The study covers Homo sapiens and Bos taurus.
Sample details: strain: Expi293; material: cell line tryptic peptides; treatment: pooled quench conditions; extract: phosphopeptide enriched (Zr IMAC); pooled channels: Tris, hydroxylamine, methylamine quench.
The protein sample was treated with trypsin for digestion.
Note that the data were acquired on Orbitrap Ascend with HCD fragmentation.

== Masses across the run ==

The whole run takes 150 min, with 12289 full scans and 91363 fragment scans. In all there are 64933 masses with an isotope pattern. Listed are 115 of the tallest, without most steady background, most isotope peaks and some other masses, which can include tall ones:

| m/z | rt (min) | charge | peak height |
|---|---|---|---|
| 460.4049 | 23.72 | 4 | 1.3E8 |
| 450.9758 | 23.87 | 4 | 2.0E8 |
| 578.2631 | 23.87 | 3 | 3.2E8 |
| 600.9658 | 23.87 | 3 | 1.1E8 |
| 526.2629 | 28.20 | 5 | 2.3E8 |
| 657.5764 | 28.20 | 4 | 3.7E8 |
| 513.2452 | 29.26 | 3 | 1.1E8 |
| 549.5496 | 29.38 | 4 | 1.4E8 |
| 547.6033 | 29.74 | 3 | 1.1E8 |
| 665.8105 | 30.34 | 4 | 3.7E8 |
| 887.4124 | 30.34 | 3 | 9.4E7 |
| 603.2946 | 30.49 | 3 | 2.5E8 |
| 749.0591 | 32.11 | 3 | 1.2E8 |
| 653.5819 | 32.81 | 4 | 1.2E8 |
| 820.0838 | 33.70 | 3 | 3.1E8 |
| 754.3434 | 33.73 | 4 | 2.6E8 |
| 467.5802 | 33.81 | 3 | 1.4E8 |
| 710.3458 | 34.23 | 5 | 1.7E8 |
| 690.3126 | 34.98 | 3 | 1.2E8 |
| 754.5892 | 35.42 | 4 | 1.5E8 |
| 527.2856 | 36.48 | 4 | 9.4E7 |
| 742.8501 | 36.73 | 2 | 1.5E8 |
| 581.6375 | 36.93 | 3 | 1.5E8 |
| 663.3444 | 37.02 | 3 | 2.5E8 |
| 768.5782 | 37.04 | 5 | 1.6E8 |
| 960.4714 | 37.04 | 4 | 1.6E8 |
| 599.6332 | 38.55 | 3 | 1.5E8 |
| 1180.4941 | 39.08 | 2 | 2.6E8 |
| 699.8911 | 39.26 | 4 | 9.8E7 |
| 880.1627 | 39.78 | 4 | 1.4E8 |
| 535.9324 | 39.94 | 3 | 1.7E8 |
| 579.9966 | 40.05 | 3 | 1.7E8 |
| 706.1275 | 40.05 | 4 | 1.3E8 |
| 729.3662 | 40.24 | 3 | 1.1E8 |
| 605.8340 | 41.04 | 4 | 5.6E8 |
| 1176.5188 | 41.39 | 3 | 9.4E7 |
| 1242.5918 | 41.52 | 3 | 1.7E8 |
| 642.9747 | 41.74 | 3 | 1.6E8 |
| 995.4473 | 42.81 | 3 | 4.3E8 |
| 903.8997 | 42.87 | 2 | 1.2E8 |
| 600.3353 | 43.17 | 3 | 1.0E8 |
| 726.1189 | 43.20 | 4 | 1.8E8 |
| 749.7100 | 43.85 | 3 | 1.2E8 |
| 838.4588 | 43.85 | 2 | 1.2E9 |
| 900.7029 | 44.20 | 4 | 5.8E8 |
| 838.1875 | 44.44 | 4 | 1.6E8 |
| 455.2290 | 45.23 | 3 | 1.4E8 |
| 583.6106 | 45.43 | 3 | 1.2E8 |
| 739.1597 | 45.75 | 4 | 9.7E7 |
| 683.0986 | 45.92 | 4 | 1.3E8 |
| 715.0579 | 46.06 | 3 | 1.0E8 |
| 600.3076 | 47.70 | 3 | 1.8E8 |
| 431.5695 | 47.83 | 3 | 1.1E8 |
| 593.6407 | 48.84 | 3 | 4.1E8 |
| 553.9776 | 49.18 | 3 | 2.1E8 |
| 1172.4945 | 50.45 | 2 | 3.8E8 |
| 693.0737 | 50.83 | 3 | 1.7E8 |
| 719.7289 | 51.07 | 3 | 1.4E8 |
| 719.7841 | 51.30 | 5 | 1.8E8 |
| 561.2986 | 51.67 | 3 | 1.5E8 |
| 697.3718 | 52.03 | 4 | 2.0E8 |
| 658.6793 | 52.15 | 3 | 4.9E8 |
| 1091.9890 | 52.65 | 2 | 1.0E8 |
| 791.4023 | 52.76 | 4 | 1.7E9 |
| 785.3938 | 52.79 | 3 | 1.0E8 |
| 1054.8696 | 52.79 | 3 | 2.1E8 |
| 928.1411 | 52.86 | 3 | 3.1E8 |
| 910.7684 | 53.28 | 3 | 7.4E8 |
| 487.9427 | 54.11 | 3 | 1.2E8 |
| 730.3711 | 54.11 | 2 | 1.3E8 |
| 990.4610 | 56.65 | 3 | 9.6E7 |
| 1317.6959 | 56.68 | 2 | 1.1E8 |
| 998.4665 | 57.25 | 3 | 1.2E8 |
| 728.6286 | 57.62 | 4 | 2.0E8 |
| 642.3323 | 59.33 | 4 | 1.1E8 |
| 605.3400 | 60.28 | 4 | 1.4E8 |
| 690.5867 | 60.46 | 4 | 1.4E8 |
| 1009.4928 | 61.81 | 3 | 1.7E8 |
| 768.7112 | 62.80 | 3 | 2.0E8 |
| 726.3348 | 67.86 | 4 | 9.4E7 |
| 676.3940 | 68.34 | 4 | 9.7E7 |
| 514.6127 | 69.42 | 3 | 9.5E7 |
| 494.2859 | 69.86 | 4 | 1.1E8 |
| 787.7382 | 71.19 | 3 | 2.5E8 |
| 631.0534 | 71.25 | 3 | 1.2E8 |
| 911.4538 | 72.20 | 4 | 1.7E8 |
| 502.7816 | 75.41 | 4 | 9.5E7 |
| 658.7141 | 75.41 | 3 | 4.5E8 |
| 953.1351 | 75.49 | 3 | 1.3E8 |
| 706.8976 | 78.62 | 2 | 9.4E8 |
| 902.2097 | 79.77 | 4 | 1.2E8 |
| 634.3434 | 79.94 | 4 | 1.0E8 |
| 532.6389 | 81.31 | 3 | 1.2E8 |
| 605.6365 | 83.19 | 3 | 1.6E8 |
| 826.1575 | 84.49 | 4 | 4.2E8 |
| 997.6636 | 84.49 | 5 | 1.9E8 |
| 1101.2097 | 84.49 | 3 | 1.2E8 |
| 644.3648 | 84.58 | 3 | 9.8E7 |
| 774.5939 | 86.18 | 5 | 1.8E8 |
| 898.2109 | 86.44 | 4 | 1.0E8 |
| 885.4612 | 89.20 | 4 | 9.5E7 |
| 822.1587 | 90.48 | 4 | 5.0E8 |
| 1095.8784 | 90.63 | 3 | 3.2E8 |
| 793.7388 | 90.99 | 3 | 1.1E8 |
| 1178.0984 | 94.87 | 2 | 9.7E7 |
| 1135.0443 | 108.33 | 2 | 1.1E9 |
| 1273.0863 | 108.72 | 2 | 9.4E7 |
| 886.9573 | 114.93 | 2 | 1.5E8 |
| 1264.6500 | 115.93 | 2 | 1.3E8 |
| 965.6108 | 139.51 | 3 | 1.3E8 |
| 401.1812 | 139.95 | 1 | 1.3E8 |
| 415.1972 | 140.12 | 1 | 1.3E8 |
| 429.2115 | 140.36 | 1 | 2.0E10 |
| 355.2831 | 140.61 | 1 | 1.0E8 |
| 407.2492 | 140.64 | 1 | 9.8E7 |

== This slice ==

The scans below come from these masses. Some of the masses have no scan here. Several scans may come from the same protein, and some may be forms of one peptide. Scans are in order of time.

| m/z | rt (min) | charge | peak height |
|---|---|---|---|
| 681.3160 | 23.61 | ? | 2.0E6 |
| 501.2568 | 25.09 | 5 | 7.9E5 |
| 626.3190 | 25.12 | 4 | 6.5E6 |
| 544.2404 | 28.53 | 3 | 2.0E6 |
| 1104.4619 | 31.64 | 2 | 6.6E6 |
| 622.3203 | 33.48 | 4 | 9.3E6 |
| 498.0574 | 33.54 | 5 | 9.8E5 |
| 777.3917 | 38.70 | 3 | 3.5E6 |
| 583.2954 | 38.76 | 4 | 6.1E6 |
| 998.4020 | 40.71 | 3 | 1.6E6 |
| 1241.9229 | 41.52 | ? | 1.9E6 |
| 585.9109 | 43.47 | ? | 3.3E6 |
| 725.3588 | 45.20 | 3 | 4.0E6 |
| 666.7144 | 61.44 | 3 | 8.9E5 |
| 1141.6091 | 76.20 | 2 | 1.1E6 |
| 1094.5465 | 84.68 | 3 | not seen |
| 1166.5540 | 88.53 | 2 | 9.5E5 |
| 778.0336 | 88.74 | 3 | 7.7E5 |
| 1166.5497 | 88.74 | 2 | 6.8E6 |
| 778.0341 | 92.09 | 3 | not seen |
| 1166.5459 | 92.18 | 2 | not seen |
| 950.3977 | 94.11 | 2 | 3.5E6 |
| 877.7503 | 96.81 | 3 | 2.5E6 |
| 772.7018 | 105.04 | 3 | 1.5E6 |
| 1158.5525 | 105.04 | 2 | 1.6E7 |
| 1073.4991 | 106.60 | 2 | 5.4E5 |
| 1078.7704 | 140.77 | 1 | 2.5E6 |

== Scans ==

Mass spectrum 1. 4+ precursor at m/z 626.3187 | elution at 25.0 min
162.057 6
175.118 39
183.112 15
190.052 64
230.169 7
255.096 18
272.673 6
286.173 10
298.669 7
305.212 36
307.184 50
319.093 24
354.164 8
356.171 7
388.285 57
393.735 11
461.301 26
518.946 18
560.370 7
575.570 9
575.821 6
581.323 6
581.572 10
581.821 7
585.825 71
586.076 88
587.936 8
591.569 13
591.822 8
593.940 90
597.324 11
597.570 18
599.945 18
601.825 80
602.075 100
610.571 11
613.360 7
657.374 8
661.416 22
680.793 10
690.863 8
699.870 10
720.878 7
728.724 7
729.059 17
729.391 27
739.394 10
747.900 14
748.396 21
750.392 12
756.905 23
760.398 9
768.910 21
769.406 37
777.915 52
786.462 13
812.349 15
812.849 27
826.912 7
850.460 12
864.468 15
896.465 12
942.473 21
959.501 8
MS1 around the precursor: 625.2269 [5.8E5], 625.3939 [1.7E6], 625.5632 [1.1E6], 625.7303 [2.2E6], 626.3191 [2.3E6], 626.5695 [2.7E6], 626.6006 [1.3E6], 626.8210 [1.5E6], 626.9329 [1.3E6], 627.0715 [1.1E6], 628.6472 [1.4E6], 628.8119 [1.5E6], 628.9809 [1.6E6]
Proposed sequence: [+42.0106]-M[+15.9949]EVK[+304.2071]PPPGRPQPDS[+79.9663]GRRR
Estimated probability: 0.90
Protein: Heterogeneous nuclear ribonucleoprotein A3 (HNRNPA3, P51991)
Peak identities: 162.057 (a1+), 175.118 (y1+), 190.052 (b1+), 255.096 (b2-CH4SO+), 272.673 (y4++), 305.212 (tag ion), 307.184 (y5-H3PO4++), 319.093 (b2+), 354.164 (b3-CH4SO+), 356.171 (y5++), 601.825 (precursor-H3PO4++++), 602.075 (precursor-H3PO4++++ isotope), 613.360 (y5-H3PO4+), 661.416 (int. EVK[+304.2071]), 728.724 (y16+++), 729.059 (y16+++ isotope), 729.391 (y13-H3PO4++), 777.915 (y14-H3PO4++), 786.462 (b4-CH4SO+), 850.460 (b4+), 896.465 (b13++)

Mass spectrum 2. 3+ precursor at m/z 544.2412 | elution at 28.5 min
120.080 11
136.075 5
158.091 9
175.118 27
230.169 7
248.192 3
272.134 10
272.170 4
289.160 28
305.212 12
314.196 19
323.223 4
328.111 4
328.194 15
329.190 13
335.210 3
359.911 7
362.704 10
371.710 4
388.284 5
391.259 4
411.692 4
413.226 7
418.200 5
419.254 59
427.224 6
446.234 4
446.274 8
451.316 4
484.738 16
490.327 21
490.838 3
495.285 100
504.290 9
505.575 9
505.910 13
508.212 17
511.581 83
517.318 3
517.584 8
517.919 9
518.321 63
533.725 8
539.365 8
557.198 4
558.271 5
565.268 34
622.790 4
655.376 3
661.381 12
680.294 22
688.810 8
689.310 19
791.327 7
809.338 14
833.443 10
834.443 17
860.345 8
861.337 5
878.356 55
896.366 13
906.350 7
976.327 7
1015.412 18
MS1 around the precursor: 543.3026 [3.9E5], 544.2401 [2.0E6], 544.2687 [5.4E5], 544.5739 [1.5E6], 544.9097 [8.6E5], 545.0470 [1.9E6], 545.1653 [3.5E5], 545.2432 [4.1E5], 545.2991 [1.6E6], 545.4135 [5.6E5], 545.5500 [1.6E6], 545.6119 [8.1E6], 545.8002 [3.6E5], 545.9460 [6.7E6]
Proposed sequence: [+304.2071]-NVHS[+79.9663]EDFENR
Estimated probability: 0.99
Protein: Activity-dependent neuroprotector homeobox protein (ADNP, Q9H2P0)
Peak identities: 120.080 (imm. F), 158.091 (y1-NH3+), 175.118 (y1+), 272.134 (y2-NH3+), 289.160 (y2+), 305.212 (tag ion), 328.194 (b3++), 362.704 (b4-H3PO4++), 391.259 (a1+), 411.692 (b4++), 418.200 (y3+), 419.254 (b1+), 427.224 (b5-H3PO4++), 484.738 (b6-H3PO4++), 490.327 (a2+), 508.212 (y8-H3PO4++), 511.581 (precursor-H3PO4+++), 518.321 (b2+), 533.725 (b6++), 557.198 (y8++), 558.271 (b7-H3PO4++), 565.268 (y4+), 622.790 (b8-H3PO4++), 655.376 (b3+), 680.294 (y5+), 791.327 (y6-H2O+), 809.338 (y6+), 878.356 (y7-H3PO4+), 976.327 (y7+), 1015.412 (y8-H3PO4+)

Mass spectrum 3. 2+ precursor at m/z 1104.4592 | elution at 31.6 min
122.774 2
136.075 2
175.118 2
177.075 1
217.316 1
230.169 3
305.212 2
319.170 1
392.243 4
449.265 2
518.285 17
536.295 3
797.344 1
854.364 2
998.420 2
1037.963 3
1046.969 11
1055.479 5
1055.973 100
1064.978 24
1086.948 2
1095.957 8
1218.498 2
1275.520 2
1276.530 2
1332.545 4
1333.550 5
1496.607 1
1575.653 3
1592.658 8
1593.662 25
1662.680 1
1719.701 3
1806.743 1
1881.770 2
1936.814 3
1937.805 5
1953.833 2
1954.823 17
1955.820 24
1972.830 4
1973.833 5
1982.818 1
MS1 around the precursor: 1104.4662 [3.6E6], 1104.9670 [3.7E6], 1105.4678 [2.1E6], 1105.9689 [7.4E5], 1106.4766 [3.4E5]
Proposed sequence: [+304.2071]-SGS[+79.9663]PYGGGYGSGGGSGGYGSR
Estimated probability: 0.98
Protein: Heterogeneous nuclear ribonucleoprotein A3 (HNRNPA3, P51991)
Peak identities: 136.075 (imm. Y), 175.118 (y1+), 305.212 (tag ion), 319.170 (y3+), 392.243 (b1+), 449.265 (b2+), 518.285 (b3-H3PO4+), 797.344 (y9+), 854.364 (y10+), 998.420 (y12+), 1055.479 (precursor-H3PO4++), 1095.957 (precursor-NH3++), 1218.498 (y14+), 1275.520 (y15+), 1276.530 (y15+ isotope), 1332.545 (y16+), 1333.550 (y16+ isotope), 1575.653 (y18-NH3+), 1592.658 (y18+)

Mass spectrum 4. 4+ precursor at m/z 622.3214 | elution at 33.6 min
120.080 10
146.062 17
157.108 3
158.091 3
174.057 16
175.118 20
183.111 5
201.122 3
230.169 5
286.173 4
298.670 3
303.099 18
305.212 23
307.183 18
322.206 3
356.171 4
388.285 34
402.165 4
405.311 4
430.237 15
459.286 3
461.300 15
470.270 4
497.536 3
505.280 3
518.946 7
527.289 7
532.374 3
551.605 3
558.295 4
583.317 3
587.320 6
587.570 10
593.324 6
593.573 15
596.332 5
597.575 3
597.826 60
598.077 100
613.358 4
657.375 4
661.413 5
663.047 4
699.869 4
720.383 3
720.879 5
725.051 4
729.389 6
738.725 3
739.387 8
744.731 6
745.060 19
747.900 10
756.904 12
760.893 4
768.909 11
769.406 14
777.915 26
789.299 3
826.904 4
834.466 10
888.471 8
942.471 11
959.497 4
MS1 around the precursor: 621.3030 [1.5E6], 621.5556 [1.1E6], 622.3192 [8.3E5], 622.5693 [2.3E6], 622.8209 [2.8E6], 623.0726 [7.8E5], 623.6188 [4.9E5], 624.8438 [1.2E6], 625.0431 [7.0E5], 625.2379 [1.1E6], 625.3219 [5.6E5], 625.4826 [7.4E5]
Against scan 1, this peptide measures about 15.99 Da lighter. Shared peaks include scan 1's y1+ and y5++. Shifted by that mass, divided by the ion's charge: scan 1's b1+ to 174.057, b2+ to 303.099, b4+ to 834.466, b13++ to 888.471.
Proposed sequence: [+42.0106]-MEVK[+304.2071]PPPGRPQPDS[+79.9663]GRRR
Estimated probability: 0.90
Protein: Heterogeneous nuclear ribonucleoprotein A3 (HNRNPA3, P51991)
Peak identities: 146.062 (a1+), 157.108 (y1-H2O+), 158.091 (y1-NH3+), 174.057 (b1+), 175.118 (y1+), 303.099 (b2+), 305.212 (tag ion), 307.183 (y5-H3PO4++), 356.171 (y5++), 402.165 (b3+), 551.605 (y14+++), 583.317 (b8-NH3++), 597.826 (precursor-H3PO4++++), 598.077 (precursor-H3PO4++++ isotope), 613.358 (y5-H3PO4+), 661.413 (int. EVK[+304.2071]), 729.389 (y13-H3PO4++), 777.915 (y14-H3PO4++), 826.904 (y14++), 834.466 (b4+), 888.471 (b13++)

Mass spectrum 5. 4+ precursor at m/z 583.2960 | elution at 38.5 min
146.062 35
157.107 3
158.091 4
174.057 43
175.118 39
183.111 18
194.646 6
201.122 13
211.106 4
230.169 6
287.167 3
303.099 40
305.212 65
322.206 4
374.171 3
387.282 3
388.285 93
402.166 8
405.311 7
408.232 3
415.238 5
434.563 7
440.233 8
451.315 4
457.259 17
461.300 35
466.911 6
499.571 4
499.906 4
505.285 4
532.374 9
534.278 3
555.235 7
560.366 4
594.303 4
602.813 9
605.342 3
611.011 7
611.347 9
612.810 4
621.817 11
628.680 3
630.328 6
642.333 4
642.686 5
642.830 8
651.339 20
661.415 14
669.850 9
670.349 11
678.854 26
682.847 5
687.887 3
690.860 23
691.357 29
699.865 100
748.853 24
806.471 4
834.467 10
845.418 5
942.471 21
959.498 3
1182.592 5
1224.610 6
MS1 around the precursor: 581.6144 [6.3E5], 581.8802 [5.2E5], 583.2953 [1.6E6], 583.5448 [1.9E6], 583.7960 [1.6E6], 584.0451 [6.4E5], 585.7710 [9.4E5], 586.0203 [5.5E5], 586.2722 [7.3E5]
Relative to scan 4, this peptide measures about 156.10 Da lighter. Shared peaks include that scan's b1+, b2+, b3+, b4+ and y1+. Moved by the same mass, divided by the ion's charge: scan 4's y14++ to 748.853 (y13++ here), y14+++ to 499.571 (y13+++ here).
Proposed sequence: [+42.0106]-MEVK[+304.2071]PPPGRPQPDS[+79.9663]GRR
Estimated probability: 0.99
Protein: Heterogeneous nuclear ribonucleoprotein A3 (HNRNPA3, P51991)
Peak identities: 146.062 (a1+), 157.107 (y1-H2O+), 158.091 (y1-NH3+), 174.057 (b1+), 175.118 (y1+), 303.099 (b2+), 305.212 (tag ion), 374.171 (a3+), 402.166 (b3+), 408.232 (int. PPGR), 457.259 (y4-H3PO4+), 499.571 (y13+++), 499.906 (y13+++ isotope), 505.285 (int. PPPGR), 532.374 (int. VK[+304.2071]), 555.235 (y4+), 602.813 (y11-H3PO4++), 651.339 (y12-H3PO4++), 661.415 (int. EVK[+304.2071]), 699.865 (y13-H3PO4++), 748.853 (y13++), 806.471 (a4+), 834.467 (b4+)

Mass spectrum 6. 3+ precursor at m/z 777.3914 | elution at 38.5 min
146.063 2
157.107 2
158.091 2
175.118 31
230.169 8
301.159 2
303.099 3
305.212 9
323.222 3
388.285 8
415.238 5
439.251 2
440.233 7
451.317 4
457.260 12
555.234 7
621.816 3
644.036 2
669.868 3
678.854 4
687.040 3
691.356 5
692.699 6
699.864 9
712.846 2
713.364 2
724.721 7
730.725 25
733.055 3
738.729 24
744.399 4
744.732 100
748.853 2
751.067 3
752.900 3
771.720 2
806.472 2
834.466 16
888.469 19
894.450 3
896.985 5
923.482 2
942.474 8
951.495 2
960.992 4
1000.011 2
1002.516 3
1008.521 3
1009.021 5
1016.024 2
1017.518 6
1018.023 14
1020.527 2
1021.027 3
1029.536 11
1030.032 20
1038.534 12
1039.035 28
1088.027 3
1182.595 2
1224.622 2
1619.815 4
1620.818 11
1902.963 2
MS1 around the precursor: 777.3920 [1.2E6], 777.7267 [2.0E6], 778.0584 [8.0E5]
Same neutral mass as scan 5, at another charge and at about the same time. The peaks in common include scan 5's b2+, b4+, y1+, y4+ and y13++.
Proposed sequence: [+42.0106]-MEVK[+304.2071]PPPGRPQPDS[+79.9663]GRR
Estimated probability: 0.90
Protein: Heterogeneous nuclear ribonucleoprotein A3 (HNRNPA3, P51991)
Peak identities: 146.063 (a1+), 157.107 (y1-H2O+), 158.091 (y1-NH3+), 175.118 (y1+), 303.099 (b2+), 305.212 (tag ion), 457.260 (y4-H3PO4+), 555.234 (y4+), 669.868 (b9++), 699.864 (y13-H3PO4++), 744.732 (precursor-H3PO4+++), 748.853 (y13++), 771.720 (precursor-NH3+++), 806.472 (a4+), 834.466 (b4+), 888.469 (b13++), 894.450 (y8-H3PO4+), 951.495 (b15-H3PO4++), 1029.536 (b16-H3PO4++), 1030.032 (b16-H3PO4++ isotope)

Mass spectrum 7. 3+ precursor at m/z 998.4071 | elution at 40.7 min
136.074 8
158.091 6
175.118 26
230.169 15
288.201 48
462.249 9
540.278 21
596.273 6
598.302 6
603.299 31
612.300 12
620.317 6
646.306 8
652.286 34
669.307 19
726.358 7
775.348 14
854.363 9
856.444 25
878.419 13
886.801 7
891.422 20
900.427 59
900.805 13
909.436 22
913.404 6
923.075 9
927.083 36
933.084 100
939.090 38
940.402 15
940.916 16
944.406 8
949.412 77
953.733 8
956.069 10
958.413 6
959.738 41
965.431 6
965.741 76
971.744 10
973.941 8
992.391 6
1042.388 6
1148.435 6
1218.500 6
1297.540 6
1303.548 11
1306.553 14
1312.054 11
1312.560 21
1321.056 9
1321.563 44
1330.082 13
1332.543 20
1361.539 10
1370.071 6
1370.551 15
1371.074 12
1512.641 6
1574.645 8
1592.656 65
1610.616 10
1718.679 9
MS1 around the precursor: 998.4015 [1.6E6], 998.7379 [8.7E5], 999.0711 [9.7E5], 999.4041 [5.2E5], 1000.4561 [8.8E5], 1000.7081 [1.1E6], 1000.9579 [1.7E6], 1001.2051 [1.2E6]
Proposed sequence: [+304.2071]-GGSFGGRSS[+79.9663]GS[+79.9663]PYGGGYGSGGGSGGYGSR
Estimated probability: 0.50
Lower-ranked matches: [+304.2071]-GGSFGGRS[+79.9663]SGS[+79.9663]PYGGGYGSGGGSGGYGSR, probability 0.35
These differ only in where the modification sits.
Protein: Heterogeneous nuclear ribonucleoprotein A3 (HNRNPA3, P51991)
Peak identities, assuming the first: 136.074 (imm. Y), 158.091 (y1-NH3+), 175.118 (y1+), 462.249 (b7++), 540.278 (b9-H3PO4++), 596.273 (y6+), 652.286 (b11-H3PO4++), 854.363 (y10+), 949.412 (b17-H3PO4++), 965.741 (precursor-H3PO4+++), 992.391 (precursor-H2O+++), 1218.500 (y14+), 1332.543 (y16+), 1574.645 (y18-H2O+), 1592.656 (y18+), 1718.679 (b14+)

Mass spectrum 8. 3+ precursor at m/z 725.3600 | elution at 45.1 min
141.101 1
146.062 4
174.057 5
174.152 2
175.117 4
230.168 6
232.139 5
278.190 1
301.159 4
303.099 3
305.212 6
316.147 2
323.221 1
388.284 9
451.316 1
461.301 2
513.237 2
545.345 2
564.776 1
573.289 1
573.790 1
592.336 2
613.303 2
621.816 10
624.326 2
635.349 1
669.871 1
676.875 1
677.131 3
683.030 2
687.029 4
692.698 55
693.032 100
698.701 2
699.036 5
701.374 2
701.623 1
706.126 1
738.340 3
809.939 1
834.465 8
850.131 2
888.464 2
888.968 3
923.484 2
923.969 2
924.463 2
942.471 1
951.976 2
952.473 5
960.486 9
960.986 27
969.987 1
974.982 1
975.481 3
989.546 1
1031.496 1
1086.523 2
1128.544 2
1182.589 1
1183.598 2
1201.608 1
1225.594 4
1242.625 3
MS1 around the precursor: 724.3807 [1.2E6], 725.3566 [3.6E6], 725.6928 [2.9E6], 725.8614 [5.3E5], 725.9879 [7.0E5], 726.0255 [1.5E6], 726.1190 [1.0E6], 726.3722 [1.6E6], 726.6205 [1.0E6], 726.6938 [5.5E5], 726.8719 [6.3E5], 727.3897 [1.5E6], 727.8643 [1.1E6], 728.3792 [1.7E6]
Compared with scan 6, the neutral mass is about 156.09 Da lighter. Shared peaks include scan 6's b2+, b4+, b9++, b13++ and y1+.
Proposed sequence: [+42.0106]-MEVK[+304.2071]PPPGRPQPDS[+79.9663]GR
Estimated probability: 0.99
Protein: Heterogeneous nuclear ribonucleoprotein A3 (HNRNPA3, P51991)
Peak identities: 146.062 (a1+), 174.057 (b1+), 175.117 (y1+), 232.139 (y2+), 301.159 (y3-H3PO4+), 303.099 (b2+), 305.212 (tag ion), 513.237 (y5-H3PO4+), 573.289 (y11-H3PO4++), 573.790 (y11-H3PO4++ isotope), 621.816 (y12-H3PO4++), 669.871 (b9++), 692.698 (precursor-H3PO4+++), 693.032 (precursor-H3PO4+++ isotope), 738.340 (y7-H3PO4+), 834.465 (b4+), 888.464 (b13++), 888.968 (b13++ isotope), 1242.625 (y12-H3PO4+)

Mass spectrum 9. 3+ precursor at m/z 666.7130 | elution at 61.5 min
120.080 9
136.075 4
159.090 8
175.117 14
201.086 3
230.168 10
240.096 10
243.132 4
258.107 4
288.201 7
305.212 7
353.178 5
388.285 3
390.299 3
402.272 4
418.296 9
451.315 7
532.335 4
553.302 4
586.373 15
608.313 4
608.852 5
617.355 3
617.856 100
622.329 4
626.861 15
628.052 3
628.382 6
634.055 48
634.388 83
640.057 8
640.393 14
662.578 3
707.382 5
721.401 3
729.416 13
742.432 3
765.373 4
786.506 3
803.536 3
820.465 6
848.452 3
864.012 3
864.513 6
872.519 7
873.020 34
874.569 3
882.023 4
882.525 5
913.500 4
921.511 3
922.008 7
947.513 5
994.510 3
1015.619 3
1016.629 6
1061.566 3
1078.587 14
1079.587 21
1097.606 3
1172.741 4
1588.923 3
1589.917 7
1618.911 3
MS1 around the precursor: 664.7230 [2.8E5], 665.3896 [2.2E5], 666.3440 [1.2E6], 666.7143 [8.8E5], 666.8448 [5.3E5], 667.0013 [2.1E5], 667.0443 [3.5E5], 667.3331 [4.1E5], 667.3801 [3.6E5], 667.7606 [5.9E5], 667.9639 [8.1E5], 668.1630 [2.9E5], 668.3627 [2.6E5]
Proposed sequence: [+304.2071]-LNQS[+79.9663]PSLAPVK[+304.2071]R
Estimated probability: 0.99
Protein: Activity-dependent neuroprotector homeobox protein (ADNP, Q9H2P0)
Peak identities: 175.117 (y1+), 305.212 (tag ion), 390.299 (a1+), 402.272 (y4++), 418.296 (b1+), 532.335 (b2+), 586.373 (y8++), 634.055 (precursor-H3PO4+++), 634.388 (precursor-H3PO4+++ isotope), 729.416 (b4-H3PO4+), 786.506 (y4-NH3+), 803.536 (y4+), 874.569 (y5+), 913.500 (b6-H3PO4+), 1097.606 (b8-H3PO4+)

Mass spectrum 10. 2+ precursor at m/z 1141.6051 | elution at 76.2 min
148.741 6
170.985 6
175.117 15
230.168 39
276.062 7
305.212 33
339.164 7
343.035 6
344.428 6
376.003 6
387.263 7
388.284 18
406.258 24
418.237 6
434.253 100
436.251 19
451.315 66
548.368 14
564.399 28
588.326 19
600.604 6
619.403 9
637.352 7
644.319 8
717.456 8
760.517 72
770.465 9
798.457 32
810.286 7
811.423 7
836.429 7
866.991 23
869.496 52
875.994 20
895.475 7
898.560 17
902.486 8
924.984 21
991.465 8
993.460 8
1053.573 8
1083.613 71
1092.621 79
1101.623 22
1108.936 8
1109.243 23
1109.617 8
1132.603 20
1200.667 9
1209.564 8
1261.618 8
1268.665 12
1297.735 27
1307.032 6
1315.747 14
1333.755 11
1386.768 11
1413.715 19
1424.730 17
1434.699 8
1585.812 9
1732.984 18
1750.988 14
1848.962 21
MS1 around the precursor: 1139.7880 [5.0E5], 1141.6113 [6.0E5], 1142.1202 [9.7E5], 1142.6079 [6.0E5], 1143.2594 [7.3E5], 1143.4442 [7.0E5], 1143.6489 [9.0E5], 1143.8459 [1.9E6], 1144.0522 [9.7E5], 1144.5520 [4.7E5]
Proposed sequence: [+304.2071]-EPGPIAPSTNSS[+79.9663]PVLK[+304.2071]
Estimated probability: 0.90
Lower-ranked matches: [+304.2071]-EPGPIAPSTNS[+79.9663]SPVLK[+304.2071], probability 0.10
These differ only in where the modification sits.
Protein: Separin (ESPL1, Q14674)
Peak identities, assuming the first: 305.212 (tag ion), 406.258 (a1+), 434.253 (b1+), 436.251 (int. PGPIA), 451.315 (y1+), 564.399 (y2+), 588.326 (b3+), 760.517 (y4+), 770.465 (a5+), 798.457 (b5+), 869.496 (b6+), 875.994 (y15-H3PO4++), 924.984 (y15++), 1053.573 (b8+), 1092.621 (precursor-H3PO4++), 1132.603 (precursor-H2O++), 1268.665 (b10+), 1315.747 (y10-H3PO4+), 1386.768 (y11-H3PO4+), 1413.715 (y10+), 1424.730 (b12-H3PO4+), 1750.988 (y15-H3PO4+), 1848.962 (y15+)

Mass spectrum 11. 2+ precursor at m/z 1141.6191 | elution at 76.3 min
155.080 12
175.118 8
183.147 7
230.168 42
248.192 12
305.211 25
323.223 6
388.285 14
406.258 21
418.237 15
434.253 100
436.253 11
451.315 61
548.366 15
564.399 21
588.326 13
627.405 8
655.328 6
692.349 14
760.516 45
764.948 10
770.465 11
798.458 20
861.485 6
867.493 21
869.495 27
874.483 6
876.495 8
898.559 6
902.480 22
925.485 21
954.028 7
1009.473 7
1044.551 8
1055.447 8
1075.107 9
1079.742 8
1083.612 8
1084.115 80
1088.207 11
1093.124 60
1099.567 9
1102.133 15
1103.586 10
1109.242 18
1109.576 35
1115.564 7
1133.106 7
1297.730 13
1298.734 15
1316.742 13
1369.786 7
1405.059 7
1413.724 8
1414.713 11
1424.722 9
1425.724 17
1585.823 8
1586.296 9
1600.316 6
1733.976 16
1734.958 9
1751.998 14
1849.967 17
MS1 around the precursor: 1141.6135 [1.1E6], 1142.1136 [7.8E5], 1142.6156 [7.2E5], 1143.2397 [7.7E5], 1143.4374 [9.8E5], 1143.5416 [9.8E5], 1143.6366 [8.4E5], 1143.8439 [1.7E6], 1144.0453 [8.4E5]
The same precursor as scan 10 and at about the same time. Recurring here: that scan's b1+, b3+, b5+, b6+, y1+, y2+, y4+ and y10+.
Proposed sequence: [+304.2071]-EPGPIAPSTNSS[+79.9663]PVLK[+304.2071]
Estimated probability: 0.65
Lower-ranked matches: [+304.2071]-EPGPIAPSTNS[+79.9663]SPVLK[+304.2071], probability 0.10; [+304.2071]-EPGPIAPS[+79.9663]TNSSPVLK[+304.2071], probability 0.05
These differ only in where the modification sits.
Protein: Separin (ESPL1, Q14674)
Peak identities, assuming the first: 305.211 (tag ion), 406.258 (a1+), 434.253 (b1+), 436.253 (int. PGPIA), 451.315 (y1+), 564.399 (y2+), 588.326 (b3+), 760.516 (y4+), 770.465 (a5+), 798.458 (b5+), 869.495 (b6+), 1133.106 (precursor-NH3++), 1413.724 (y10+), 1424.722 (b12-H3PO4+)

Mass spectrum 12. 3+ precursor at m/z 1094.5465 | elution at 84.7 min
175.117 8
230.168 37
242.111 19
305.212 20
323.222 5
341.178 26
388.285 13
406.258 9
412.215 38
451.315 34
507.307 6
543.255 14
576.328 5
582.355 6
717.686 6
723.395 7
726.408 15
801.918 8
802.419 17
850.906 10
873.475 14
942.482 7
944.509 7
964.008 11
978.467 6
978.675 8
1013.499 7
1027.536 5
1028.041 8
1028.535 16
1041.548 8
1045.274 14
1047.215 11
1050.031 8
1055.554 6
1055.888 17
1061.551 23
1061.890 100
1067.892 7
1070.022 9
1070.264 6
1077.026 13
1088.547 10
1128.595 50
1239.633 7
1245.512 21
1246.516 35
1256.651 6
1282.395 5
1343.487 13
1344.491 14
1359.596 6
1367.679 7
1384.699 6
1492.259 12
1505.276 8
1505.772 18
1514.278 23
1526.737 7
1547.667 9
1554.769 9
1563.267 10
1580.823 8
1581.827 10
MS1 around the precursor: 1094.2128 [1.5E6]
Proposed sequence: [+304.2071]-TTS[+79.9663]FAESC[+57.0215]K[+304.2071]PVQQPSAFGSMK[+304.2071] with an M+1 precursor
Estimated probability: 0.75
Lower-ranked matches: [+304.2071]-TTSFAES[+79.9663]C[+57.0215]K[+304.2071]PVQQPSAFGSMK[+304.2071] with an M+1 precursor, probability 0.20
These differ only in where the modification sits.
Protein: Glycogen synthase kinase-3 beta (GSK3B, P49841)
Peak identities, assuming the first: 305.212 (tag ion), 406.258 (b1+), 451.315 (y1+), 507.307 (b2+), 576.328 (b3-H3PO4+), 582.355 (y2+), 723.395 (b4-H3PO4+), 726.408 (y4+), 801.918 (b9-H3PO4++), 802.419 (b9-H3PO4++ isotope), 850.906 (b9++), 873.475 (y5+), 944.509 (y6+), 964.008 (b12-H3PO4++), 1028.041 (b13-H3PO4++), 1028.535 (b13-H3PO4++ isotope), 1061.551 (precursor-H3PO4+++), 1061.890 (precursor-H3PO4+++ isotope), 1077.026 (b13++), 1088.547 (precursor-NH3+++), 1128.595 (y8+), 1239.633 (y9-NH3+), 1256.651 (y9+), 1367.679 (y10-NH3+), 1384.699 (y10+), 1580.823 (y12+), 1581.827 (y12+ isotope)

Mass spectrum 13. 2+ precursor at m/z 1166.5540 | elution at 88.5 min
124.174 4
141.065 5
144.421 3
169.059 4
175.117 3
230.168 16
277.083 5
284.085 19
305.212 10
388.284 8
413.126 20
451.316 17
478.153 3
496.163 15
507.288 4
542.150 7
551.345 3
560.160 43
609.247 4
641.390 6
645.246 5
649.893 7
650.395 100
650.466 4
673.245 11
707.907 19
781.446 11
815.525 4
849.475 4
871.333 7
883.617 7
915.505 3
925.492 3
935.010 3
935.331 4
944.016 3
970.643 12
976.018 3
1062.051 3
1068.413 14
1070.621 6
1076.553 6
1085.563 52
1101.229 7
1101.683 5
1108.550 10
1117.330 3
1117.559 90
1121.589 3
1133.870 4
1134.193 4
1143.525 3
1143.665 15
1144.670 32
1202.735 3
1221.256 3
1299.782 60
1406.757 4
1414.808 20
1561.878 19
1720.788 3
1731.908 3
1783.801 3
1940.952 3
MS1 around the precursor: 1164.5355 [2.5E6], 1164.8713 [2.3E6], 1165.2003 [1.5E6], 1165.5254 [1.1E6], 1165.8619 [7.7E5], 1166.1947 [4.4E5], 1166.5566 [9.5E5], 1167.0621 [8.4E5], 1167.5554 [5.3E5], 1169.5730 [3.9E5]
Proposed sequence: [+42.0106]-S[+79.9663]GDEM[+15.9949]IFDPTMSK[+304.2071]K[+304.2071]
Estimated probability: 0.99
Protein: Eukaryotic translation initiation factor 2 subunit 2 (EIF2S2, P20042)
Peak identities: 169.059 (b2-H3PO4+), 277.083 (int. EM[+15.9949]), 284.085 (b3-H3PO4+), 305.212 (tag ion), 413.126 (b4-H3PO4+), 451.316 (y1+), 560.160 (b5-H3PO4+), 673.245 (b6-H3PO4+), 707.907 (y7++), 781.446 (y8++), 849.475 (int. PTMSK[+304.2071]), 883.617 (y2+), 935.331 (b8-H3PO4+), 944.016 (y11-CH4SO++), 970.643 (y3+), 976.018 (y11++), 1062.051 (y13++), 1101.683 (y4+), 1117.559 (precursor-H3PO4++), 1202.735 (y5+), 1299.782 (y6+), 1414.808 (y7+), 1561.878 (y8+), 1783.801 (b13-H3PO4+)

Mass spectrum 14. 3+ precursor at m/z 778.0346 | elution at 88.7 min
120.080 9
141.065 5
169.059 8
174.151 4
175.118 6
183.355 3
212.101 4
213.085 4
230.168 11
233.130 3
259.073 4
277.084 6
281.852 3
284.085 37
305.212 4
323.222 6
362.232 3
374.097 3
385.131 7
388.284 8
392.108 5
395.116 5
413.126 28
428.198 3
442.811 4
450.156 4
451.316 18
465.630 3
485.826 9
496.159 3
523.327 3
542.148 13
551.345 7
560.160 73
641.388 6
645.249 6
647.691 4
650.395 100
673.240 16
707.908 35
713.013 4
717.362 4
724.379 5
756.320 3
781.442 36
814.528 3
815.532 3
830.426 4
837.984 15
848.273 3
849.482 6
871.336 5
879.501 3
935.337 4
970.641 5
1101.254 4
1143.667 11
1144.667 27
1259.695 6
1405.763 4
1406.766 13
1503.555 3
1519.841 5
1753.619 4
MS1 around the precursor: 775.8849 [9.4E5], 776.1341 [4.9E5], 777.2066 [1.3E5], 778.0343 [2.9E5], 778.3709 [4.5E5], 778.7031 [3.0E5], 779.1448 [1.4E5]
The same neutral mass as scan 13, in a different charge state and at about the same time. Shared peaks include that scan's y1+, y3+, y7++ and y8++.
Proposed sequence: [+42.0106]-S[+79.9663]GDEM[+15.9949]IFDPTMSK[+304.2071]K[+304.2071]
Estimated probability: 0.99
Protein: Eukaryotic translation initiation factor 2 subunit 2 (EIF2S2, P20042)
Peak identities: 120.080 (imm. F), 169.059 (b2-H3PO4+), 213.085 (int. DP), 259.073 (int. EM[+15.9949]-H2O), 277.084 (int. EM[+15.9949]), 284.085 (b3-H3PO4+), 305.212 (tag ion), 374.097 (int. DEM[+15.9949]-H2O), 392.108 (int. DEM[+15.9949]), 413.126 (b4-H3PO4+), 451.316 (y1+), 485.826 (y3++), 551.345 (y4++), 560.160 (b5-H3PO4+), 641.388 (y6-H2O++), 650.395 (y6++), 673.240 (b6-H3PO4+), 707.908 (y7++), 781.442 (y8++), 837.984 (y9++), 935.337 (b8-H3PO4+), 970.641 (y3+)

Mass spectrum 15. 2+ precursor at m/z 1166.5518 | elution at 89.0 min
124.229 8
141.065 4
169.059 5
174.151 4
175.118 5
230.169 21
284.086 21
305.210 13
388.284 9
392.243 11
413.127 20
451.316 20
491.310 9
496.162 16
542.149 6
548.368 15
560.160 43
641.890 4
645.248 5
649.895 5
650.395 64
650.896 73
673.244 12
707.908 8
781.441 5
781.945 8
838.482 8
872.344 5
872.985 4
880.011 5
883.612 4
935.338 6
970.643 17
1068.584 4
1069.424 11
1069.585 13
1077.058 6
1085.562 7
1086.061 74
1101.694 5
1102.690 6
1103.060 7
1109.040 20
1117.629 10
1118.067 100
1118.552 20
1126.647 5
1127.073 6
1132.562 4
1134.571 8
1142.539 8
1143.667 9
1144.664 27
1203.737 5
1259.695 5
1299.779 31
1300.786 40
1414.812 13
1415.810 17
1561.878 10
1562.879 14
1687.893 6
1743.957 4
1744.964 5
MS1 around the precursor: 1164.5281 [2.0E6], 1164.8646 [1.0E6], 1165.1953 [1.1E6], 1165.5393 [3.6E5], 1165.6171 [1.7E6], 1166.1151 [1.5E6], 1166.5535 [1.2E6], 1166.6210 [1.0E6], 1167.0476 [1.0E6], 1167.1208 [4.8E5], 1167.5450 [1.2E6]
Same precursor as scan 13 and at about the same time. Shared peaks include scan 13's y2+, y3+, y4+, y6+, y7+, y7++, y8+ and y8++.
Proposed sequence: [+42.0106]-S[+79.9663]GDEM[+15.9949]IFDPTMSK[+304.2071]K[+304.2071]
Estimated probability: 0.99
Protein: Eukaryotic translation initiation factor 2 subunit 2 (EIF2S2, P20042)
Peak identities: 169.059 (b2-H3PO4+), 284.086 (b3-H3PO4+), 305.210 (tag ion), 413.127 (b4-H3PO4+), 451.316 (y1+), 560.160 (b5-H3PO4+), 673.244 (b6-H3PO4+), 707.908 (y7++), 781.441 (y8++), 781.945 (y8++ isotope), 883.612 (y2+), 935.338 (b8-H3PO4+), 970.643 (y3+), 1101.694 (y4+), 1102.690 (y4+ isotope), 1299.779 (y6+), 1300.786 (y6+ isotope), 1414.812 (y7+), 1415.810 (y7+ isotope), 1561.878 (y8+), 1562.879 (y8+ isotope)

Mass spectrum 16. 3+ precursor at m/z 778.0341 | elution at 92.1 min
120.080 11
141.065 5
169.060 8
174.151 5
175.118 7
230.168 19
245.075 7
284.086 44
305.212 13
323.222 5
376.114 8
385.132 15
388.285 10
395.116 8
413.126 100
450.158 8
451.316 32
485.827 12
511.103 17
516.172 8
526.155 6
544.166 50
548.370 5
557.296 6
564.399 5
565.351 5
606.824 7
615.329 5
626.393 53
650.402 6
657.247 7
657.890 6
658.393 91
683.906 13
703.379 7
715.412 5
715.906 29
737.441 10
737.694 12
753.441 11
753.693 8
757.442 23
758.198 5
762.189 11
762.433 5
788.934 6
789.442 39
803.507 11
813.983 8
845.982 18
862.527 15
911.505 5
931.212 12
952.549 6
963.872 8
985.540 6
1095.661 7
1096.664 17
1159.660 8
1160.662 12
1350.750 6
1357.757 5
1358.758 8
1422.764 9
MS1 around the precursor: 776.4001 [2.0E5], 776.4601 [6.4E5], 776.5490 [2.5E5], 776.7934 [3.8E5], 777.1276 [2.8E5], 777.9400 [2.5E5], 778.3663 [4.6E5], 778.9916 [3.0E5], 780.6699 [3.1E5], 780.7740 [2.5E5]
Proposed sequence: [+42.0106]-S[+79.9663]GDEMIFDPTM[+15.9949]SK[+304.2071]K[+304.2071]
Estimated probability: 0.99
Protein: Eukaryotic translation initiation factor 2 subunit 2 (EIF2S2, P20042)
Peak identities: 120.080 (imm. F), 169.060 (b2-H3PO4+), 245.075 (int. DE), 284.086 (b3-H3PO4+), 305.212 (tag ion), 376.114 (int. DEM), 413.126 (b4-H3PO4+), 451.316 (y1+), 485.827 (y3++), 511.103 (b4+), 544.166 (b5-H3PO4+), 626.393 (y6-CH4SO++), 657.247 (b6-H3PO4+), 658.393 (y6++), 683.906 (y7-CH4SO++), 715.906 (y7++), 757.442 (y8-CH4SO++), 789.442 (y8++), 813.983 (y9-CH4SO++), 845.982 (y9++), 911.505 (y10++)

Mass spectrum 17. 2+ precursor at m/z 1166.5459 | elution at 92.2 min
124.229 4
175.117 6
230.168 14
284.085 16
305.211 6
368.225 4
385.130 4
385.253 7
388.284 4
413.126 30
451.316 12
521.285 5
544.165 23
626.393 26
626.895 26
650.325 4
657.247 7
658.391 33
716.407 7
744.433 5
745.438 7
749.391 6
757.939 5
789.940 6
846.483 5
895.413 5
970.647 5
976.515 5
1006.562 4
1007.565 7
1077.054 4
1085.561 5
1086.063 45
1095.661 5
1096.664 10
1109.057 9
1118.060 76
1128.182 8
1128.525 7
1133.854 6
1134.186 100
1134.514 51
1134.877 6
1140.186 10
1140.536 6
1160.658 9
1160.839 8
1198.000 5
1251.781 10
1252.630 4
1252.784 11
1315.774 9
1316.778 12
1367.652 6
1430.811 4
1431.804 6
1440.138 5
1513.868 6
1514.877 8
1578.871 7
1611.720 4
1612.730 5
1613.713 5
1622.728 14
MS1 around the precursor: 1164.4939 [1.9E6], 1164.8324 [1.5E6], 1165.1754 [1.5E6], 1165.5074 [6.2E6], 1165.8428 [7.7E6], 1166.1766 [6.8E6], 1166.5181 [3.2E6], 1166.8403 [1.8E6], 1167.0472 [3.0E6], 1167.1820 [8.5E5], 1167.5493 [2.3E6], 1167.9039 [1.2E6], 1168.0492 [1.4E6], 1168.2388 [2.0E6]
Proposed sequence: [+42.0106]-S[+79.9663]GDEMIFDPTM[+15.9949]SK[+304.2071]K[+304.2071]
Estimated probability: 0.90
Protein: Eukaryotic translation initiation factor 2 subunit 2 (EIF2S2, P20042)
Peak identities: 284.085 (b3-H3PO4+), 413.126 (b4-H3PO4+), 451.316 (y1+), 544.165 (b5-H3PO4+), 657.247 (b6-H3PO4+), 970.647 (y3+), 1315.774 (y6+), 1316.778 (y6+ isotope), 1430.811 (y7+), 1431.804 (y7+ isotope)

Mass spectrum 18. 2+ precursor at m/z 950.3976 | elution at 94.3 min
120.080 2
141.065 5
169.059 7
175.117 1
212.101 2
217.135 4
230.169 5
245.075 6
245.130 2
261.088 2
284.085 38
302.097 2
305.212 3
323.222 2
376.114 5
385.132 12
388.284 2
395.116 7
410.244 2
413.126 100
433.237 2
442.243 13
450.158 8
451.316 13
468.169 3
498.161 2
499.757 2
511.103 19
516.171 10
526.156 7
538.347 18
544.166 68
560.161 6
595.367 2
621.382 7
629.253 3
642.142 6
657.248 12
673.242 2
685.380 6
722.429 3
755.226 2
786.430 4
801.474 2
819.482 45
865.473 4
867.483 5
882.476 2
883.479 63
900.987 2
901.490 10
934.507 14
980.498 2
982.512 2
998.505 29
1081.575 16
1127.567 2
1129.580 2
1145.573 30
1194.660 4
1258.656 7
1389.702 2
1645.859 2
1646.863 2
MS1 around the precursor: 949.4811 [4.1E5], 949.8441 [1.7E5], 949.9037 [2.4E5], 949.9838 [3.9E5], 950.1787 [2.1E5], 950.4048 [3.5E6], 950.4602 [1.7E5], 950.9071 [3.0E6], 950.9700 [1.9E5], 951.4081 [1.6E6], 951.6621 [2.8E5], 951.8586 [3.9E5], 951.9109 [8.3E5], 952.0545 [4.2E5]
Against scan 17, the neutral mass is about 432.30 Da lighter. Shared peaks include that scan's y1+. Moved by the same mass: scan 17's y3+ to 538.347 (y2+ here), y6+ to 883.479 (y5+ here), y7+ to 998.505 (y6+ here).
Proposed sequence: [+42.0106]-S[+79.9663]GDEMIFDPTM[+15.9949]SK[+304.2071]
Estimated probability: 0.99
Protein: Eukaryotic translation initiation factor 2 subunit 2 (EIF2S2, P20042)
Peak identities: 120.080 (imm. F), 169.059 (b2-H3PO4+), 217.135 (int. MI-CO), 245.075 (int. DE), 245.130 (int. MI), 261.088 (int. EM), 284.085 (b3-H3PO4+), 302.097 (int. GDE), 305.212 (tag ion), 376.114 (int. DEM), 413.126 (b4-H3PO4+), 451.316 (y1+), 499.757 (y6++), 511.103 (b4+), 538.347 (y2+), 544.166 (b5-H3PO4+), 621.382 (y3-CH4SO+), 642.142 (b5+), 657.248 (b6-H3PO4+), 685.380 (y3+), 722.429 (y4-CH4SO+), 755.226 (b6+), 786.430 (y4+), 819.482 (y5-CH4SO+), 865.473 (y5-H2O+), 883.479 (y5+), 934.507 (y6-CH4SO+), 980.498 (y6-H2O+), 998.505 (y6+), 1081.575 (y7-CH4SO+), 1127.567 (y7-H2O+), 1145.573 (y7+), 1194.660 (y8-CH4SO+), 1258.656 (y8+), 1389.702 (y9+)

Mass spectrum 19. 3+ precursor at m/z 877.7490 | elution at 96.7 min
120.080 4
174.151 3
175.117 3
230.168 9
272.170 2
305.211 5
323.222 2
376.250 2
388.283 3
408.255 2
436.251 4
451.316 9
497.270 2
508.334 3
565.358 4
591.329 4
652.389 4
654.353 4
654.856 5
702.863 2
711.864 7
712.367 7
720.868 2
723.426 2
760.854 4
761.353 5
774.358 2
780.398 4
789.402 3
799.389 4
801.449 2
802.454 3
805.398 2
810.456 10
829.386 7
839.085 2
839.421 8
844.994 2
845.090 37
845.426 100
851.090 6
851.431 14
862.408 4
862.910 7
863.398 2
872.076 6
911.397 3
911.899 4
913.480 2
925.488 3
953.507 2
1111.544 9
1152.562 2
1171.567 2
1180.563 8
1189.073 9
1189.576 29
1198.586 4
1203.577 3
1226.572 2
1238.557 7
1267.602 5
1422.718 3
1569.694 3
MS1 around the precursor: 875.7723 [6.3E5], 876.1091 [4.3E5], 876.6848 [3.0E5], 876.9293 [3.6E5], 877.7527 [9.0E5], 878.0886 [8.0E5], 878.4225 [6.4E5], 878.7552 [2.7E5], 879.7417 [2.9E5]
Proposed sequence: [+304.2071]-MSFEILRGS[+79.9663]DGEDSASGGK[+304.2071]
Estimated probability: 0.99
Protein: Separin (ESPL1, Q14674)
Peak identities: 120.080 (imm. F), 305.211 (tag ion), 408.255 (a1+), 436.251 (b1+), 451.316 (y1+), 508.334 (y2+), 565.358 (y3+), 591.329 (b7++), 652.389 (y4+), 654.353 (b9-H3PO4++), 654.856 (b9-H3PO4++ isotope), 711.864 (b10-H3PO4++), 712.367 (b10-H3PO4++ isotope), 723.426 (y5+), 760.854 (b10++), 761.353 (b10++ isotope), 799.389 (b4+), 810.456 (y6+), 845.090 (precursor-H3PO4+++), 845.426 (precursor-H3PO4+++ isotope), 862.408 (b13-H3PO4++), 862.910 (b13-H3PO4++ isotope), 872.076 (precursor-NH3+++), 911.397 (b13++), 911.899 (b13++ isotope), 925.488 (y7+), 1111.544 (y9+), 1226.572 (y10+), 1422.718 (b10-H3PO4+)

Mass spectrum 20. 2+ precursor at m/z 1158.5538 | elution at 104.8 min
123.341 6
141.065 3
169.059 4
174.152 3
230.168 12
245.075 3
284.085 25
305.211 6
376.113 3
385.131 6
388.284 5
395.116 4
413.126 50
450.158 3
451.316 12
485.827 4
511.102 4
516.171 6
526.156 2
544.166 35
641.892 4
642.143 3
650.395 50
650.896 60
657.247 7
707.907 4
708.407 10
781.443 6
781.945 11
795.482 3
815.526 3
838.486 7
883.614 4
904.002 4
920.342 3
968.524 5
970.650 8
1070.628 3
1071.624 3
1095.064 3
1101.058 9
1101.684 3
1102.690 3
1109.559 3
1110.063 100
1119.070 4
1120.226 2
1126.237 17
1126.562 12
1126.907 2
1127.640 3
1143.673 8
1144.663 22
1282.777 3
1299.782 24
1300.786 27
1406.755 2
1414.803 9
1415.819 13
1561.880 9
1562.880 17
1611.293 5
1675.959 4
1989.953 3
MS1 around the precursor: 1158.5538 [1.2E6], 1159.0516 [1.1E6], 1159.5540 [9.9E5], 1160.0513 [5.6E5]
Against scan 17, this peptide measures about 15.98 Da lighter. The peaks in common include scan 17's y1+ and y3+. Moved by the same mass: scan 17's y6+ to 1299.782, y7+ to 1414.803.
Proposed sequence: [+42.0106]-S[+79.9663]GDEMIFDPTMSK[+304.2071]K[+304.2071]
Estimated probability: 0.99
Protein: Eukaryotic translation initiation factor 2 subunit 2 (EIF2S2, P20042)
Peak identities: 169.059 (b2-H3PO4+), 284.085 (b3-H3PO4+), 305.211 (tag ion), 376.113 (int. DEM), 413.126 (b4-H3PO4+), 451.316 (y1+), 511.102 (b4+), 544.166 (b5-H3PO4+), 642.143 (b5+), 657.247 (b6-H3PO4+), 707.907 (y7++), 781.443 (y8++), 781.945 (y8++ isotope), 883.614 (y2+), 970.650 (y3+), 1101.684 (y4+), 1102.690 (y4+ isotope), 1109.559 (precursor-H3PO4++), 1299.782 (y6+), 1300.786 (y6+ isotope), 1414.803 (y7+), 1415.819 (y7+ isotope), 1561.880 (y8+), 1562.880 (y8+ isotope)

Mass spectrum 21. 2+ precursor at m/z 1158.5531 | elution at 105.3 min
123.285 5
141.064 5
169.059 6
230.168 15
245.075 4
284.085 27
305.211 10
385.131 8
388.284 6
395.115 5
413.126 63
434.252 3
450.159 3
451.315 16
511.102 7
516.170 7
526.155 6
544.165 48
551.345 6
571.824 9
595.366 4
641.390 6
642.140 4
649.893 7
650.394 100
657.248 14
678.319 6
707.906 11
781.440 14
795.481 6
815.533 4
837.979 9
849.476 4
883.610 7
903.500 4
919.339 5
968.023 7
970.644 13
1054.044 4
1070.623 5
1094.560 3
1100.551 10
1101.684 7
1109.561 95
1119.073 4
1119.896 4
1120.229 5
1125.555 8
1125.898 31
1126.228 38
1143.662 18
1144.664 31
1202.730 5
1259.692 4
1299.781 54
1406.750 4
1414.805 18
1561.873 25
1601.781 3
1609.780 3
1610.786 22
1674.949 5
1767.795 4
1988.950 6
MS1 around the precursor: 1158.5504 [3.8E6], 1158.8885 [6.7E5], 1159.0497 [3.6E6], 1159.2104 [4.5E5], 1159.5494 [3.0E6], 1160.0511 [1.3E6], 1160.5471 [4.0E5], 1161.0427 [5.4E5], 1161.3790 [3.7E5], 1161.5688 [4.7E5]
Same precursor as scan 20 and at about the same time. The peaks in common include scan 20's y2+, y3+, y4+, y6+, y7+, y7++, y8+ and y8++.
Proposed sequence: [+42.0106]-S[+79.9663]GDEMIFDPTMSK[+304.2071]K[+304.2071]
Estimated probability: 0.99
Protein: Eukaryotic translation initiation factor 2 subunit 2 (EIF2S2, P20042)
Peak identities: 169.059 (b2-H3PO4+), 245.075 (int. DE), 284.085 (b3-H3PO4+), 305.211 (tag ion), 413.126 (b4-H3PO4+), 451.315 (y1+), 511.102 (b4+), 544.165 (b5-H3PO4+), 642.140 (b5+), 657.248 (b6-H3PO4+), 707.906 (y7++), 781.440 (y8++), 837.979 (y9++), 849.476 (int. PTMSK[+304.2071]), 883.610 (y2+), 903.500 (y10++), 919.339 (b8-H3PO4+), 968.023 (y11++), 970.644 (y3+), 1054.044 (y13++), 1101.684 (y4+), 1109.561 (precursor-H3PO4++), 1202.730 (y5+), 1299.781 (y6+), 1414.805 (y7+), 1561.873 (y8+), 1674.949 (y9+), 1767.795 (b13-H3PO4+)

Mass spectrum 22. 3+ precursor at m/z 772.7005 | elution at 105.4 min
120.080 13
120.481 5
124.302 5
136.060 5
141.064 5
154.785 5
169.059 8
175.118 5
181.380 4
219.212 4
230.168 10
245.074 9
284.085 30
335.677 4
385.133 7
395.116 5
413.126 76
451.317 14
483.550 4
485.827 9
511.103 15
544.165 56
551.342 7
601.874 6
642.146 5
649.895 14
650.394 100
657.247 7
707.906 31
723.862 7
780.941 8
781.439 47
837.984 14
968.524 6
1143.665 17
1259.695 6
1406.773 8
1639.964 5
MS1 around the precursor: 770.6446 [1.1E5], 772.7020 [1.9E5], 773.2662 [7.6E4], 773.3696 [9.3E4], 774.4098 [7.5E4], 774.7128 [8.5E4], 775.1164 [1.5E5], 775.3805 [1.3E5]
The same neutral mass as scan 21, in a different charge state and at about the same time. Recurring here: scan 21's b4+, b5+, y1+, y7++, y8++ and y9++.
Proposed sequence: [+42.0106]-S[+79.9663]GDEMIFDPTMSK[+304.2071]K[+304.2071]
Estimated probability: 0.99
Protein: Eukaryotic translation initiation factor 2 subunit 2 (EIF2S2, P20042)
Peak identities: 120.080 (imm. F), 169.059 (b2-H3PO4+), 245.074 (int. DE), 284.085 (b3-H3PO4+), 413.126 (b4-H3PO4+), 451.317 (y1+), 485.827 (y3++), 511.103 (b4+), 544.165 (b5-H3PO4+), 551.342 (y4++), 601.874 (y5++), 642.146 (b5+), 650.394 (y6++), 657.247 (b6-H3PO4+), 707.906 (y7++), 781.439 (y8++), 837.984 (y9++)

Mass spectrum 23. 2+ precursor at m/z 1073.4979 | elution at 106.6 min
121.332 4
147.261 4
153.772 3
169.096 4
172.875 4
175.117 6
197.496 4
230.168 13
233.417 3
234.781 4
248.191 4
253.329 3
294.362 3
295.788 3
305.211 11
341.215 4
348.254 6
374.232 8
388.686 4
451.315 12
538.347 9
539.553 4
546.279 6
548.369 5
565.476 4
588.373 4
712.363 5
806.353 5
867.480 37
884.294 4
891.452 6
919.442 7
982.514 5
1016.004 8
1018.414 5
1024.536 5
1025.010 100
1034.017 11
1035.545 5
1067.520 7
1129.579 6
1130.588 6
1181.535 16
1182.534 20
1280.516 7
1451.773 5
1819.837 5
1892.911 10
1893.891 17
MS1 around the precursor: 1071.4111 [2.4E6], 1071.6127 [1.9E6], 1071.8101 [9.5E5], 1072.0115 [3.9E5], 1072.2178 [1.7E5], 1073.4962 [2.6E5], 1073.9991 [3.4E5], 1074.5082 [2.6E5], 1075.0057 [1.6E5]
Proposed sequence: [+304.2071]-S[+79.9663]GDEMIFDPTMSK[+304.2071]
Estimated probability: 0.99
Protein: Eukaryotic translation initiation factor 2 subunit 2 (EIF2S2, P20042)
Peak identities: 305.211 (tag ion), 451.315 (y1+), 538.347 (y2+), 546.279 (b3-H3PO4+), 806.353 (b5-H3PO4+), 867.480 (y5+), 919.442 (b6-H3PO4+), 982.514 (y6+), 1129.579 (y7+), 1130.588 (y7+ isotope), 1181.535 (b8-H3PO4+), 1182.534 (b8-H3PO4+ isotope)

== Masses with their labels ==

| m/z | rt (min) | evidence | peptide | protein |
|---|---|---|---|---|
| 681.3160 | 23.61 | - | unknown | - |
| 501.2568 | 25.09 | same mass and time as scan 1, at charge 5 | [+42.0106]-M[+15.9949]EVK[+304.2071]PPPGRPQPDS[+79.9663]GRRR | HNRNPA3 |
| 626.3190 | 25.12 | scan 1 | [+42.0106]-M[+15.9949]EVK[+304.2071]PPPGRPQPDS[+79.9663]GRRR | HNRNPA3 |
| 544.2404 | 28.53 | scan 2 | [+304.2071]-NVHS[+79.9663]EDFENR | ADNP |
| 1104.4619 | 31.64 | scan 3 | [+304.2071]-SGS[+79.9663]PYGGGYGSGGGSGGYGSR | HNRNPA3 |
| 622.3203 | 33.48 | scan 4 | [+42.0106]-MEVK[+304.2071]PPPGRPQPDS[+79.9663]GRRR | HNRNPA3 |
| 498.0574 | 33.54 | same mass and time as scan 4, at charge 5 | [+42.0106]-MEVK[+304.2071]PPPGRPQPDS[+79.9663]GRRR | HNRNPA3 |
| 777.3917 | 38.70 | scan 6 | [+42.0106]-MEVK[+304.2071]PPPGRPQPDS[+79.9663]GRR | HNRNPA3 |
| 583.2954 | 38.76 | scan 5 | [+42.0106]-MEVK[+304.2071]PPPGRPQPDS[+79.9663]GRR | HNRNPA3 |
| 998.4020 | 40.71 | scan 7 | [+304.2071]-GGSFGGRSS[+79.9663]GS[+79.9663]PYGGGYGSGGGSGGYGSR (site uncertain) | HNRNPA3 |
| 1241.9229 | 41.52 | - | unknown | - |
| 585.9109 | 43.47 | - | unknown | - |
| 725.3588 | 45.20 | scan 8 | [+42.0106]-MEVK[+304.2071]PPPGRPQPDS[+79.9663]GR | HNRNPA3 |
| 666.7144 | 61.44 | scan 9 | [+304.2071]-LNQS[+79.9663]PSLAPVK[+304.2071]R | ADNP |
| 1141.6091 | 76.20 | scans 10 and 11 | [+304.2071]-EPGPIAPSTNSS[+79.9663]PVLK[+304.2071] (site uncertain) | ESPL1 |
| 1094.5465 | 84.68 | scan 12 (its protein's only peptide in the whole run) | [+304.2071]-TTS[+79.9663]FAESC[+57.0215]K[+304.2071]PVQQPSAFGSMK[+304.2071] with an M+1 precursor (site uncertain) | GSK3B (rests on one peptide) |
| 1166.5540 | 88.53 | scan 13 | [+42.0106]-S[+79.9663]GDEM[+15.9949]IFDPTMSK[+304.2071]K[+304.2071] | EIF2S2 |
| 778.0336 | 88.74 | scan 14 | [+42.0106]-S[+79.9663]GDEM[+15.9949]IFDPTMSK[+304.2071]K[+304.2071] | EIF2S2 |
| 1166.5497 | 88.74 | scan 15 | [+42.0106]-S[+79.9663]GDEM[+15.9949]IFDPTMSK[+304.2071]K[+304.2071] | EIF2S2 |
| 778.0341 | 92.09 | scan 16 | [+42.0106]-S[+79.9663]GDEMIFDPTM[+15.9949]SK[+304.2071]K[+304.2071] | EIF2S2 |
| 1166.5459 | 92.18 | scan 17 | [+42.0106]-S[+79.9663]GDEMIFDPTM[+15.9949]SK[+304.2071]K[+304.2071] | EIF2S2 |
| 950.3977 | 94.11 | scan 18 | [+42.0106]-S[+79.9663]GDEMIFDPTM[+15.9949]SK[+304.2071] | EIF2S2 |
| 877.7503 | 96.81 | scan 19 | [+304.2071]-MSFEILRGS[+79.9663]DGEDSASGGK[+304.2071] | ESPL1 |
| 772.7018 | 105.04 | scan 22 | [+42.0106]-S[+79.9663]GDEMIFDPTMSK[+304.2071]K[+304.2071] | EIF2S2 |
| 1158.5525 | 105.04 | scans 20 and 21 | [+42.0106]-S[+79.9663]GDEMIFDPTMSK[+304.2071]K[+304.2071] | EIF2S2 |
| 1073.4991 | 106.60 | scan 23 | [+304.2071]-S[+79.9663]GDEMIFDPTMSK[+304.2071] | EIF2S2 |
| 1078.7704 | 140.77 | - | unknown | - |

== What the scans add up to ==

- Scans 1, 3, 4, 5, 6, 7 and 8: 5 peptides of Heterogeneous nuclear ribonucleoprotein A3 (HNRNPA3, P51991). These scans cover residues 1-18 and 348-376 of its 378 residues.
- Scans 2 and 9: 2 peptides of Activity-dependent neuroprotector homeobox protein (ADNP, Q9H2P0). These scans cover residues 95-104 and 706-717 of its 1102 residues.
- Scans 10, 11 and 19: 2 peptides of Separin (ESPL1, Q14674). These scans cover residues 1115-1130 and 1500-1518 of its 2120 residues.
- Scans 13, 14, 15, 16, 17, 18, 20, 21, 22 and 23: 2 peptides of Eukaryotic translation initiation factor 2 subunit 2 (EIF2S2, P20042). These scans cover residues 2-15 of its 333 residues.